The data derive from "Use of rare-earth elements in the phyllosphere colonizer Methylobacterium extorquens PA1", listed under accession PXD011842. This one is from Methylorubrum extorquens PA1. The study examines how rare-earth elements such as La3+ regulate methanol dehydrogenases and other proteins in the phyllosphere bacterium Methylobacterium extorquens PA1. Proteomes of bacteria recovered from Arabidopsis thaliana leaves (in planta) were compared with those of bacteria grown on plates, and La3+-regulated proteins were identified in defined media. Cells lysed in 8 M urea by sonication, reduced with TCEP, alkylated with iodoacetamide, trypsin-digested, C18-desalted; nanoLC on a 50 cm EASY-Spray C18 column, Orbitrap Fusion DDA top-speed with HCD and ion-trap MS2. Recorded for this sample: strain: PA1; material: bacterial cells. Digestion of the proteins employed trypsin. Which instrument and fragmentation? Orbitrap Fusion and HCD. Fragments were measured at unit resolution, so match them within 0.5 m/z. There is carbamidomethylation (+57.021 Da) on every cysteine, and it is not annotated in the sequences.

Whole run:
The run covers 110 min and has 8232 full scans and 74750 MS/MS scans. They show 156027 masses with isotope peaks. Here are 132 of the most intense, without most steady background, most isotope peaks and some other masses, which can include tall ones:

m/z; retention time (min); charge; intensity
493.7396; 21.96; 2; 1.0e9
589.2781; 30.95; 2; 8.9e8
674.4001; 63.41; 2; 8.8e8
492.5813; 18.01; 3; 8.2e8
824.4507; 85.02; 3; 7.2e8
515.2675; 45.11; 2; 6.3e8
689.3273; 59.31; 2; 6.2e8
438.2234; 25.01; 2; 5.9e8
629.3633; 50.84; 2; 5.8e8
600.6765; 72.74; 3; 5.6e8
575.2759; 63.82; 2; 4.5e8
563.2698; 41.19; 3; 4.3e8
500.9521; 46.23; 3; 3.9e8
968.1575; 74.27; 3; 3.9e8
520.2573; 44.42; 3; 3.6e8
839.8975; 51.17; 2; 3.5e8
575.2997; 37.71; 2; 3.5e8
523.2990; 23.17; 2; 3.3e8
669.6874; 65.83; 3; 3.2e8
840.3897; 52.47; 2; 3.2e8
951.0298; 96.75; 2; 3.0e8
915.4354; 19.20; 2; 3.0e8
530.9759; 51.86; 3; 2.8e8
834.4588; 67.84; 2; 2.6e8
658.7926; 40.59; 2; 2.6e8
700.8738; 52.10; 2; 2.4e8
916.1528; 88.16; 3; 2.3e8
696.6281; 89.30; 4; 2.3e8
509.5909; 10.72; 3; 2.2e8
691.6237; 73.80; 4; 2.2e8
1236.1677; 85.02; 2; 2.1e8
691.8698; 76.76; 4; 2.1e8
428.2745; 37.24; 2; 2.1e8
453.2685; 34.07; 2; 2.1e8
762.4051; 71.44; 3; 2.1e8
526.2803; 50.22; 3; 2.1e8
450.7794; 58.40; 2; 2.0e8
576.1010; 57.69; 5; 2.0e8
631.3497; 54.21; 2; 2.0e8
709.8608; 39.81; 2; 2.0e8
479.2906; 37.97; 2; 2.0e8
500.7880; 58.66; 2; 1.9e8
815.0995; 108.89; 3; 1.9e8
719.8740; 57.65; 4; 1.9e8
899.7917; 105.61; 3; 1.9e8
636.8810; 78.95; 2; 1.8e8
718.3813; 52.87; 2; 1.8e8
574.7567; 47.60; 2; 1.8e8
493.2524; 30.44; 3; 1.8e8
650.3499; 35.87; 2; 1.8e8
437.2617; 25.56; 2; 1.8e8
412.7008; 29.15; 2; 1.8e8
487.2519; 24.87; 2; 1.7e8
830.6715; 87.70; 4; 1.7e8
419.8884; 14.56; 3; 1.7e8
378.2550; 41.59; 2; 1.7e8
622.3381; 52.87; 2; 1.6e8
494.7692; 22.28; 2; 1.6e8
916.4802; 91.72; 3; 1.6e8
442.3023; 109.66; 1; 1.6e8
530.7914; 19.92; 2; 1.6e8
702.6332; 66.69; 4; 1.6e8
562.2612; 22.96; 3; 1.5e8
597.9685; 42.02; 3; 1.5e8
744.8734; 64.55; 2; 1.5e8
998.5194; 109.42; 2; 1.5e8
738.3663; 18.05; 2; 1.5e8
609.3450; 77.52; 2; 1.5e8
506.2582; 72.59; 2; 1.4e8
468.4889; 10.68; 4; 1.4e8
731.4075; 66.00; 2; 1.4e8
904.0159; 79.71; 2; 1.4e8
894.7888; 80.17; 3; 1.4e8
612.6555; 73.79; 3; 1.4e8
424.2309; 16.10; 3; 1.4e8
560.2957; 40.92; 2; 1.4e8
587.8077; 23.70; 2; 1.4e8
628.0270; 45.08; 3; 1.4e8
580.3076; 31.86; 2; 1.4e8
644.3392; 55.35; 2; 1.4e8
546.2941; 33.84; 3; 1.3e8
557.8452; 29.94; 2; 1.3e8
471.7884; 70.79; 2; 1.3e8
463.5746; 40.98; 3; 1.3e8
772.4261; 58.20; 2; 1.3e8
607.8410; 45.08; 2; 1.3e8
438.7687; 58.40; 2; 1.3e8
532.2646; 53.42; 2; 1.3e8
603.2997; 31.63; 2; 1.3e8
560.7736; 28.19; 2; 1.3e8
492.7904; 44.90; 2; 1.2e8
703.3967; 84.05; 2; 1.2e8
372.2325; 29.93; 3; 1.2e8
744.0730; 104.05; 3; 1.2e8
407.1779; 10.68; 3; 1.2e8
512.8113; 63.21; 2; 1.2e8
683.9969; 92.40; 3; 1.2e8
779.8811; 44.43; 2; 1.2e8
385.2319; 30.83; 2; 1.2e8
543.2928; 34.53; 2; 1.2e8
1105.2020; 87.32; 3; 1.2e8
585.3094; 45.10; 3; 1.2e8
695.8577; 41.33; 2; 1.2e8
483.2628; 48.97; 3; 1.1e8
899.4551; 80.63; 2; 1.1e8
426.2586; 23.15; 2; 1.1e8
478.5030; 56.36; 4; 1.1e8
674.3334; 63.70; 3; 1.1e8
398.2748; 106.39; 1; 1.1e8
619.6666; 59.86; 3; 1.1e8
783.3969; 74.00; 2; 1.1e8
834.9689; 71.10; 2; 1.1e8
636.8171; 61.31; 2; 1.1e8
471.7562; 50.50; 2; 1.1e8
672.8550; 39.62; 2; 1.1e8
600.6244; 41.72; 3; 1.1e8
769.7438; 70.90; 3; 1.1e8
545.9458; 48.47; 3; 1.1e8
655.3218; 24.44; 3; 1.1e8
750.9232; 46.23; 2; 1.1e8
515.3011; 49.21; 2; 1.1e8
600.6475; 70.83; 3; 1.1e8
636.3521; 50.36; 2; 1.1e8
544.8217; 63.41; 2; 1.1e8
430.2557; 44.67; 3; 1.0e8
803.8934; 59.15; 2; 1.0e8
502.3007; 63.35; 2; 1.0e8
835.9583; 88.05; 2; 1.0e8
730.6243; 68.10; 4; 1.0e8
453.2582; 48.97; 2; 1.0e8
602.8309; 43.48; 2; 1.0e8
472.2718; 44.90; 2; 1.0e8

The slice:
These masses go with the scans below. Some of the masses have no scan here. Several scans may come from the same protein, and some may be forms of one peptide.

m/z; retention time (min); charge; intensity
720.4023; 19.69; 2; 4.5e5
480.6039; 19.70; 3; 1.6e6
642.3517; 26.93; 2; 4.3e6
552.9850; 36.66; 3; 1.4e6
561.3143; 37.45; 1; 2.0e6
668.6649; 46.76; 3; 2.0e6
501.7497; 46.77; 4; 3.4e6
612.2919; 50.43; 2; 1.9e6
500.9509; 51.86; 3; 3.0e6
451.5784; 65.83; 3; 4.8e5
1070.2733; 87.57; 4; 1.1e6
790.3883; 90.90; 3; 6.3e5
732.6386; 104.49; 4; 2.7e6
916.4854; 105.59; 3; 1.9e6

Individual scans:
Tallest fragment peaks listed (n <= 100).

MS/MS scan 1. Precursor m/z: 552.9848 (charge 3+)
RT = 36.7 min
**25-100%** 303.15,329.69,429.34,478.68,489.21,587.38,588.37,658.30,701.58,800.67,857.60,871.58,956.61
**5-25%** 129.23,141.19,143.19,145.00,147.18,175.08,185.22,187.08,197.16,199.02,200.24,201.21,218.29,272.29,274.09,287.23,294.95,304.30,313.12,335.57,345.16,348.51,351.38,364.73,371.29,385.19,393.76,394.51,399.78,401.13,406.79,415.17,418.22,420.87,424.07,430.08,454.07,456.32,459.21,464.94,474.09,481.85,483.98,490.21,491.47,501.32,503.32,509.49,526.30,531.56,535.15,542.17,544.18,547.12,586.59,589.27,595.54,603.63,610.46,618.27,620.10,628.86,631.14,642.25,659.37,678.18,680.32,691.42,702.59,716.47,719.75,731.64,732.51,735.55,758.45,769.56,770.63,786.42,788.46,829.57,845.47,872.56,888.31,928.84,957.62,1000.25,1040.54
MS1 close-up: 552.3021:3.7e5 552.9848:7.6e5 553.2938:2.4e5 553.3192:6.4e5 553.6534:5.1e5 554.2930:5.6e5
What each peak is: 175.08 [y1+ +R], 303.15 [y2+ +K], 418.22 [y3+ +D], 489.21 [y4+ +A], 588.37 [y5+ +V], 701.58 [y6+ +I], 800.67 [y7+ +V], 871.58 [y8+ +A], 272.29 [b2+ +RD], 474.09 [b4+ +TT], 587.38 [b5+ +L], 658.30 [b6+ +A], 329.69 [b6++], 786.42 [b7+ +Q], 393.76 [b7++], 857.60 [b8+ +A], 956.61 [b9+ +V], 678.18 [b13++], 456.32 [b4-H2O+], 129.23 [a1+], 345.16 [a3+], 401.13 [y7++ or y3-NH3+], 429.34 [b8++ or y12+++], 547.12 [precursor-H2O+++], 490.21 [y4+ 13C], 589.27 [y5+ 13C], 659.37 [b6+ 13C], 702.59 [y6+ 13C], 872.56 [y8+ 13C], 957.62 [b9+ 13C]
ID: RDTTLAQAVIVADKR (very strong, 99%)

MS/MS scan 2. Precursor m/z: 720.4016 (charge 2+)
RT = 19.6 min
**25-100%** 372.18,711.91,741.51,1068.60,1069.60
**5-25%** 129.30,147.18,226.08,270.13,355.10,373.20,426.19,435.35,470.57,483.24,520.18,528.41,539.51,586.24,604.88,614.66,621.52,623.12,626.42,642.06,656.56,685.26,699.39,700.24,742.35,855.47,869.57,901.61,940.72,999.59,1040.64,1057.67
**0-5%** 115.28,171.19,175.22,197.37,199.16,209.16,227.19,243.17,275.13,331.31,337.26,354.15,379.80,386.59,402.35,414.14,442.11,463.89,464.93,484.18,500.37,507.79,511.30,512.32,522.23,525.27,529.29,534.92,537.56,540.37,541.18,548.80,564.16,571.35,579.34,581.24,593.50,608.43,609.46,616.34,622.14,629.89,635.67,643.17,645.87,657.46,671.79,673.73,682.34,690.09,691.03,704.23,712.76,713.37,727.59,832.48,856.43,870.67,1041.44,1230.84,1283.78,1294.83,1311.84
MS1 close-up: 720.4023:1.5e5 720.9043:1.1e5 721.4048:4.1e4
What each peak is: 147.18 [y1+ +K], 275.13 [y2+ +Q], 372.18 [y3+ +P], 500.37 [y4+ +Q], 571.35 [y5+ +A], 699.39 [y6+ +Q], 901.61 [y8+ +SD], 1283.78 [y12+], 539.51 [b5+], 626.42 [b6+ +S], 741.51 [b7+ +D], 869.57 [b8+ +Q], 940.72 [b9+ +A], 1068.60 [b10+ +Q], 337.26 [b3-H2O+], 608.43 [b6-H2O+], 609.46 [b6-NH3+], 1040.64 [a10+], 373.20 [y3+ 13C], 540.37 [b5+ 13C], 700.24 [y6+ 13C], 742.35 [b7+ 13C], 870.67 [b8+ 13C], 1069.60 [b10+ 13C]
ID: RVVAISDQAQPQK (very strong, 99%)

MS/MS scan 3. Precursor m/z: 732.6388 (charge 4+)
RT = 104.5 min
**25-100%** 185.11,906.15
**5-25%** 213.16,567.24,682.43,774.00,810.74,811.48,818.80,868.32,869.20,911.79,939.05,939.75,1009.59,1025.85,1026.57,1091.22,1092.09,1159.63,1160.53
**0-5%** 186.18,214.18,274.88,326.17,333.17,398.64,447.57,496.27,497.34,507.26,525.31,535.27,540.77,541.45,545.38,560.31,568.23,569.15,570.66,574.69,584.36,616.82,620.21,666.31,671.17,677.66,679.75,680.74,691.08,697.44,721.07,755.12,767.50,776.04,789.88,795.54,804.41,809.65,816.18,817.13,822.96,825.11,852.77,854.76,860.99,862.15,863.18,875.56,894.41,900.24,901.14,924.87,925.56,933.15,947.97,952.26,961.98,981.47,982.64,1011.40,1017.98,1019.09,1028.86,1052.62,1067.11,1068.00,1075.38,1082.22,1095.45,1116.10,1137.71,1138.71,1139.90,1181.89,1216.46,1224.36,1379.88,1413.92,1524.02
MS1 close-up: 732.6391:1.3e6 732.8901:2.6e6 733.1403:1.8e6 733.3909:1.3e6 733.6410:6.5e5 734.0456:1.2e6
What each peak is: 333.17 [y3+ +ASR], 496.27 [y4+ +Y], 567.24 [y5+ +A], 682.43 [y6+ +D], 795.54 [y7+ +L], 894.41 [y8+ +V], 1009.59 [y9+ +D], 1137.71 [y10+ +K], 818.80 [y14++], 924.87 [y16++ +LV], 1025.85 [y18++ +SD], 1091.22 [y19++ +M], 1159.63 [y20++ +H], 906.15 [y24+++], 939.05 [y25+++ +V], 213.16 [b2+ +IV], 185.11 [a2+], 868.32 [y15++ or y23+++], 568.23 [y5+ 13C]
ID: IVLGVQHMSDLVQEQLKDVLDAYASR (very strong, 99%)

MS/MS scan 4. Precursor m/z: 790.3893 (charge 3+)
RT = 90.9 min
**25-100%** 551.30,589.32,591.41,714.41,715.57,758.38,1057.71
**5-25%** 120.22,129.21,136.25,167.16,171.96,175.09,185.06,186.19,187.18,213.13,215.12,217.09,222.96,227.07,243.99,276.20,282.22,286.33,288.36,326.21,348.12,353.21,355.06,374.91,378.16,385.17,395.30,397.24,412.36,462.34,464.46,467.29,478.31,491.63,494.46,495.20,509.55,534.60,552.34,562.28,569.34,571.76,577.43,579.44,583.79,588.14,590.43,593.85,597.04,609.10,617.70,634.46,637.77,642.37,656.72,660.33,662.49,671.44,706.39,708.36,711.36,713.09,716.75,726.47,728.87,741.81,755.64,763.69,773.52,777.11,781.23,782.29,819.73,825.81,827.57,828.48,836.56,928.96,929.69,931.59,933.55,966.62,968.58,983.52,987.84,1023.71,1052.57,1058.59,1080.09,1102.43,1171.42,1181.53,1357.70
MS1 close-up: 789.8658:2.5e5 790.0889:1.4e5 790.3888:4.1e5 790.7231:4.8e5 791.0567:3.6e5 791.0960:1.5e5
What each peak is: 175.09 [y1+ +R], 395.30 [y3+ +GY], 494.46 [y4+ +V], 551.30 [y5+ +G], 714.41 [y6+ +Y], 827.57 [y7+ +L], 1057.71 [y9+ +ET], 276.20 [b2+ +FK], 591.41 [b5+ +VTD], 828.48 [b14++], 642.37 [y11-H2O++], 120.22 [imm. F], 136.25 [imm. Y], 552.34 [y5+ 13C], 715.57 [y6+ 13C], 1058.59 [y9+ 13C]
ID: FKVTDQSFDMIETLYGVGYR (very strong, 99%)

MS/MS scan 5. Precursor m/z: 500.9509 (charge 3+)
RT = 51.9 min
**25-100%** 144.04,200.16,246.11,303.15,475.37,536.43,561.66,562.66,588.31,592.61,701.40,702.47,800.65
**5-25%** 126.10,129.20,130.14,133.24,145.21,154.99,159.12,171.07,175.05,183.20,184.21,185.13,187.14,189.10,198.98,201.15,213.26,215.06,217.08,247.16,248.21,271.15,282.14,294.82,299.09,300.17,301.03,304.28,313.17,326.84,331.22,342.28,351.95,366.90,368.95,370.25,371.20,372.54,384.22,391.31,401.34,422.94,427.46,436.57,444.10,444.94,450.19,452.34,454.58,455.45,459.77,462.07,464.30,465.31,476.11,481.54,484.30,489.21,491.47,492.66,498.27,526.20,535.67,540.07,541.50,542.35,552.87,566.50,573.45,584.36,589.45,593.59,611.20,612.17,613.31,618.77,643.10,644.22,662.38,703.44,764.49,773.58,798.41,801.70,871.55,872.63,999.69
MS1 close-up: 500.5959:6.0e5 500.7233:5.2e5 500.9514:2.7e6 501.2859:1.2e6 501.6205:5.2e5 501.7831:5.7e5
Against scan 1, this peptide measures about 156.10 Da lighter. The peaks in common include scan 1's y1+, y2+, y4+, y5+, y6+ and y8+.
What each peak is: 175.05 [y1+ +R], 303.15 [y2+ +K], 489.21 [y4+ +AD], 588.31 [y5+ +V], 294.82 [y5++], 701.40 [y6+ +I], 871.55 [y8+ +AV], 436.57 [y8++], 999.69 [y9+ +Q], 592.61 [y11++ +LA], 643.10 [y12++ +T], 217.08 [b2+ +DT], 484.30 [b5-H2O+], 189.10 [a2+], 589.45 [y5+ 13C], 872.63 [y8+ 13C]
ID: DTTLAQAVIVADKR (very strong, 99%)

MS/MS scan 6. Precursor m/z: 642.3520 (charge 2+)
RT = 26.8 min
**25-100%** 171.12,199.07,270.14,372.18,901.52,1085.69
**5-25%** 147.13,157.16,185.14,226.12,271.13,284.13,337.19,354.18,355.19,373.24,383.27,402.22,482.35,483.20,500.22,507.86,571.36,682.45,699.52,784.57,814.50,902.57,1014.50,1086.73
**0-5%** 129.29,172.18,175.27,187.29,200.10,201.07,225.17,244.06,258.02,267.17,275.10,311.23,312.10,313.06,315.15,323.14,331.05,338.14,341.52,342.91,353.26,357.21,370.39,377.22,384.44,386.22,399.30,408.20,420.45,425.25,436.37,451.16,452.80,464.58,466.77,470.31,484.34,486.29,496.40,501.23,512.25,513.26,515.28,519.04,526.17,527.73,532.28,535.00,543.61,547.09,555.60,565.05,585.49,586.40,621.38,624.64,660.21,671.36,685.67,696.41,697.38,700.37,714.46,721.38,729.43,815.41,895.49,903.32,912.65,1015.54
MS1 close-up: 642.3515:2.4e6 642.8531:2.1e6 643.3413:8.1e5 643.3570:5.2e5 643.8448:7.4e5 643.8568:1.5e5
Relative to scan 2, the neutral mass is about 156.10 Da lighter. Shared peaks include scan 2's y1+, y2+, y3+, y4+, y5+, y6+ and y8+. Shifted by that mass: that scan's b5+ to 383.27 (b4+ here), b6+ to 470.31 (b5+ here), b9+ to 784.57 (b8+ here).
What each peak is: 147.13 [y1+ +K], 275.10 [y2+ +Q], 372.18 [y3+ +P], 500.22 [y4+ +Q], 571.36 [y5+ +A], 699.52 [y6+ +Q], 814.50 [y7+ +D], 901.52 [y8+ +S], 1014.50 [y9+ +I], 1085.69 [y10+ +A], 199.07 [b2+ +VV], 270.14 [b3+ +A], 383.27 [b4+ +I], 470.31 [b5+ +S], 784.57 [b8+ +DQA], 354.18 [y3-H2O+], 696.41 [b7-NH3+], 895.49 [b9-NH3+], 171.12 [a2+], 355.19 [a4+ or y3-NH3+], 373.24 [y3+ 13C], 384.44 [b4+ 13C], 700.37 [y6+ 13C], 815.41 [y7+ 13C], 902.57 [y8+ 13C], 1015.54 [y9+ 13C], 1086.73 [y10+ 13C]
ID: VVAISDQAQPQK (very strong, 99%)

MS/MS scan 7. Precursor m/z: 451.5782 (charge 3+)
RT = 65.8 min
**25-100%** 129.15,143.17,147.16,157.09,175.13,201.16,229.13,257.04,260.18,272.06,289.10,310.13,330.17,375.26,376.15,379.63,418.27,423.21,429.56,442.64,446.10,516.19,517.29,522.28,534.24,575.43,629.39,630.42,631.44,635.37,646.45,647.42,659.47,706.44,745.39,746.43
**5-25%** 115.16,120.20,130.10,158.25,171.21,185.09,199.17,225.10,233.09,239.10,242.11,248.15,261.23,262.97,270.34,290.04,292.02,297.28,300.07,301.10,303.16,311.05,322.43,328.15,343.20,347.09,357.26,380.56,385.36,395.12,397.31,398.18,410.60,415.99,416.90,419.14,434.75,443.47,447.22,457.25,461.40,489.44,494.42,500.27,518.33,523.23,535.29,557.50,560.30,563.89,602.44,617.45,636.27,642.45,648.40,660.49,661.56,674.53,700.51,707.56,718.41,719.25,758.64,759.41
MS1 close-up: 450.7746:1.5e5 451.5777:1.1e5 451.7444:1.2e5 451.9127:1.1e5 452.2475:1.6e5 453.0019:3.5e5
What each peak is: 147.16 [y1+ +K], 260.18 [y2+ +I], 375.26 [y3+ +D], 522.28 [y4+ +F], 635.37 [y5+ +I], 706.44 [y6+ +A], 410.60 [y7++ +L], 225.10 [b2+ +HS], 534.24 [b5+ +PPD], 718.41 [b7+ +LA], 129.15 [y1-H2O+], 357.26 [y3-H2O+], 516.19 [y9++ or b5-H2O+], 523.23 [y4+ 13C], 535.29 [b5+ 13C], 636.27 [y5+ 13C], 707.56 [y6+ 13C], 719.25 [b7+ 13C]
ID: HSPPDLAIFDIK (very strong, 99%)

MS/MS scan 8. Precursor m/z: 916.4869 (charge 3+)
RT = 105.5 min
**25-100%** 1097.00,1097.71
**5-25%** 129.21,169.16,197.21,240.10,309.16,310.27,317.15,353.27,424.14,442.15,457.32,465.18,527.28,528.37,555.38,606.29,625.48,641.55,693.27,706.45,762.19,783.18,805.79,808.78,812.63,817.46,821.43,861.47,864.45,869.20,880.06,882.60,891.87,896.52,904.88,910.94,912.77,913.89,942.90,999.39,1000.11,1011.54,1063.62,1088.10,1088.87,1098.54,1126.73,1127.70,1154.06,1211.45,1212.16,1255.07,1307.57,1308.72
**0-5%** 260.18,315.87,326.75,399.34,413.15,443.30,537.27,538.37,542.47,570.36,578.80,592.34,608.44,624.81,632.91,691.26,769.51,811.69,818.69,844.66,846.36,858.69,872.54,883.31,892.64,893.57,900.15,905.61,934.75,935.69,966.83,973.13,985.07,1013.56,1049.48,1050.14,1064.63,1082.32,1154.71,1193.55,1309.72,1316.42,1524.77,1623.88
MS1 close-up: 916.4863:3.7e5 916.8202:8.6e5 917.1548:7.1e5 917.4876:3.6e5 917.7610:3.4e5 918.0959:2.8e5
What each peak is: 260.18 [y2+ +LK], 317.15 [y3+ +G], 706.45 [y6+ +ELF], 821.43 [y7+ +D], 1063.62 [y9+ +EI], 1307.57 [y11+ +DE], 1623.88 [y14+ +TSK], 812.63 [y14++], 869.20 [y15++ +L], 942.90 [y16++ +F], 999.39 [y17++ +I], 1097.00 [y19++ +PV], 1154.06 [y20++ +L], 1211.45 [y21++ +D], 1255.07 [y22++ +S], 240.10 [b2+ +[Gln->pyro-Glu]-QK], 442.15 [b4+ +SD], 555.38 [b5+ +L], 864.45 [b8+ +PVI], 1011.54 [b9+ +F], 129.21 [y1-H2O+], 1088.10 [y19-H2O++], 309.16 [b3-H2O+], 310.27 [b3-NH3+], 424.14 [b4-H2O+], 537.27 [b5-H2O+], 527.28 [a5+], 762.19 [y13++ or b20+++], 443.30 [b4+ 13C]
ID: [Gln->pyro-Glu]-QKSDLPVIFLTSKDEEIDELFGLK (very strong, 99%)

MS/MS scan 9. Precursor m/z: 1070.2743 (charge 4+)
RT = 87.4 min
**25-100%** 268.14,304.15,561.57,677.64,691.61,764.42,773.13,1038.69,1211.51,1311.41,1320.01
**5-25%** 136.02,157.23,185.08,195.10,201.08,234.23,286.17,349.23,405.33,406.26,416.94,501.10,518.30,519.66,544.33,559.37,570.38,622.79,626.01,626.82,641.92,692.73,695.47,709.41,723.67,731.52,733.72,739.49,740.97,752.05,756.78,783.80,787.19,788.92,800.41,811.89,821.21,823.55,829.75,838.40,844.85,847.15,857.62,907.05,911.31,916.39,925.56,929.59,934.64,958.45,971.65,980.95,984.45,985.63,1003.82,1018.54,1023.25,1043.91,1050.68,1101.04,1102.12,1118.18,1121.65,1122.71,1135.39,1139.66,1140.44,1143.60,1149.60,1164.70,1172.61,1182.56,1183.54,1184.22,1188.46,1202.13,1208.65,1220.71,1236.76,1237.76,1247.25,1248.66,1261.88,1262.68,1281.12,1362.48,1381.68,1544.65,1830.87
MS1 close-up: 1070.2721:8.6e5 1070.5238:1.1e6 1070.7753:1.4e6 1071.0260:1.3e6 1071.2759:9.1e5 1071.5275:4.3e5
What each peak is: 304.15 [y3+ +PST], 405.33 [y4+ +T], 518.30 [y5+ +I], 1118.18 [y21++], 1182.56 [y22++ +E], 788.92 [y22+++], 1211.51 [y23++ +G], 1261.88 [y24++ +T], 1311.41 [y25++ +V], 286.17 [b3+ +IGD], 739.49 [b7+], 838.40 [b8+ +V], 1038.69 [b10+ +AE], 1139.66 [b11+ +T], 570.38 [b11++], 1381.68 [b13+ +IE], 691.61 [b13++], 1544.65 [b14+ +Y], 773.13 [b14++], 829.75 [b15++ +L], 929.59 [b17++ +VT], 1830.87 [b34++], 268.14 [b3-H2O+], 561.57 [b11-H2O++], 1121.65 [b21++ or b11-H2O+], 136.02 [imm. Y]
ID: IGDHTTNVAETIEYLVTGETPTAERPKNDASNYATITPST (strong, 90%)

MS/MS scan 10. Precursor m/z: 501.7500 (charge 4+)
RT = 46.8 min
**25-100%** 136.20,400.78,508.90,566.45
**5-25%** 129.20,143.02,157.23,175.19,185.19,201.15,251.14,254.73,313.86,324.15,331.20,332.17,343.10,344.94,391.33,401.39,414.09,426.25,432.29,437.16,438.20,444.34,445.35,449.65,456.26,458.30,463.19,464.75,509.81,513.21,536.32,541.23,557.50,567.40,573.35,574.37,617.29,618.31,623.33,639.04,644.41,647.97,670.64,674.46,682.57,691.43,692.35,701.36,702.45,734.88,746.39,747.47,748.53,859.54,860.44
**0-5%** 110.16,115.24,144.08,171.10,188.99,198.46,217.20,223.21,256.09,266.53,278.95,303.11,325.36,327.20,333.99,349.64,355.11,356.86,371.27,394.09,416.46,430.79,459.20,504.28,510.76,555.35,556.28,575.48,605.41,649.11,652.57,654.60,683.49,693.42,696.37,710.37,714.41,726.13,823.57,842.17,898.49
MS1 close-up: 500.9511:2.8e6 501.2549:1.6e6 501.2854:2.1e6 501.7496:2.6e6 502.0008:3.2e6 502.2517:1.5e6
What each peak is: 175.19 [y1+ +R], 331.20 [y2+ +R], 444.34 [y3+ +L], 400.78 [y6++ +LEN], 458.30 [y7++ +D], 508.90 [y8++ +T], 566.45 [y9++ +D], 647.97 [y10++ +Y], 691.43 [y11++ +S], 734.88 [y12++ +S], 324.15 [b3+ +ADH], 536.32 [b5+ +IV], 623.33 [b6+ +S], 710.37 [b7+ +S], 557.50 [y9-H2O++], 437.16 [b4+ or b8++], 110.16 [imm. H], 136.20 [imm. Y]
ID: ADHIVSSYDTDLENLRR (very strong, 99%)

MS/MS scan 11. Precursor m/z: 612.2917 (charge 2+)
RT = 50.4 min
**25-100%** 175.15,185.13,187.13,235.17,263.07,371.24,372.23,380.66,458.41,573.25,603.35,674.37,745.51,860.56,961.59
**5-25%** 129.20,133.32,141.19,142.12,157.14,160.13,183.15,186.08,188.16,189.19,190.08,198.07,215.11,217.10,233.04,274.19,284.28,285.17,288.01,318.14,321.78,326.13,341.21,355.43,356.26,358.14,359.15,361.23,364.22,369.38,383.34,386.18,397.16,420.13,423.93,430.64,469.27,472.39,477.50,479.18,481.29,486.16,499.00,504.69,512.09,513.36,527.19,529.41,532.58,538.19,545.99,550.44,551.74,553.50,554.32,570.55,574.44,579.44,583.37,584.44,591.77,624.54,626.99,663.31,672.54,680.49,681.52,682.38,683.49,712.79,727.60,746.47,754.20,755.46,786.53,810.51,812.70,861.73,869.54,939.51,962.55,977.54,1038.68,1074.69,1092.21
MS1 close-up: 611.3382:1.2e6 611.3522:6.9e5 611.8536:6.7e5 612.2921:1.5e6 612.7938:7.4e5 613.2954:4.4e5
What each peak is: 175.15 [y1+ +R], 274.19 [y2+ +V], 458.41 [y4+ +AL], 573.25 [y5+ +D], 674.37 [y6+ +T], 745.51 [y7+ +A], 860.56 [y8+ +D], 961.59 [y9+ +T], 481.29 [y9++], 263.07 [b2+ +MM], 364.22 [b3+ +T], 479.18 [b4+ +D], 550.44 [b5+ +A], 157.14 [y1-H2O+], 369.38 [y3-H2O+], 235.17 [a2+], 603.35 [precursor-H2O++], 574.44 [y5+ 13C], 746.47 [y7+ 13C], 861.73 [y8+ 13C], 962.55 [y9+ 13C]
ID: MMTDATDALVR (very strong, 99%)

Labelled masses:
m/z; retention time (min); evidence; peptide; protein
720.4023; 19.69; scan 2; RVVAISDQAQPQK; Phosphate-specific transport system accessory protein PhoU (B7KVL1)
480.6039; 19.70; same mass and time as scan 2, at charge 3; RVVAISDQAQPQK; Phosphate-specific transport system accessory protein PhoU (B7KVL1)
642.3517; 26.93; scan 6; VVAISDQAQPQK; Phosphate-specific transport system accessory protein PhoU (B7KVL1)
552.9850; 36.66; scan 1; RDTTLAQAVIVADKR; Phosphate-specific transport system accessory protein PhoU (B7KVL1)
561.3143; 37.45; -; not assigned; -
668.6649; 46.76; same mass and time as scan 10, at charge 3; ADHIVSSYDTDLENLRR; Phosphate-specific transport system accessory protein PhoU (B7KVL1)
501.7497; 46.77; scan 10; ADHIVSSYDTDLENLRR; Phosphate-specific transport system accessory protein PhoU (B7KVL1)
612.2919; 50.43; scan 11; MMTDATDALVR; Phosphate-specific transport system accessory protein PhoU (B7KVL1)
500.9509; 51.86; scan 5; DTTLAQAVIVADKR; Phosphate-specific transport system accessory protein PhoU (B7KVL1)
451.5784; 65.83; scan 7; HSPPDLAIFDIK; chvI
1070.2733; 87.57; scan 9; IGDHTTNVAETIEYLVTGETPTAERPKNDASNYATITPST; Phosphate-specific transport system accessory protein PhoU (B7KVL1)
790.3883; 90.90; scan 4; FKVTDQSFDMIETLYGVGYR; chvI
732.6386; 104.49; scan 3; IVLGVQHMSDLVQEQLKDVLDAYASR; Phosphate-specific transport system accessory protein PhoU (B7KVL1)
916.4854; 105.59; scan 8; [Gln->pyro-Glu]-QKSDLPVIFLTSKDEEIDELFGLK; chvI

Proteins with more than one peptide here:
- Scans 1, 2, 3, 5, 6, 9, 10 and 11: 8 peptides of Phosphate-specific transport system accessory protein PhoU (Mchl_5184, B7KVL1, Methylorubrum extorquens). These scans cover residues 2-18, 30-55, 107-145 and 198-237 of its 237 residues.
- Scans 4, 7 and 8: 3 peptides of Transcriptional regulatory protein ChvI (chvI, A0A1S1P5R7, Methylorubrum extorquens). These scans cover residues 43-54, 69-92 and 214-233 of its 237 residues.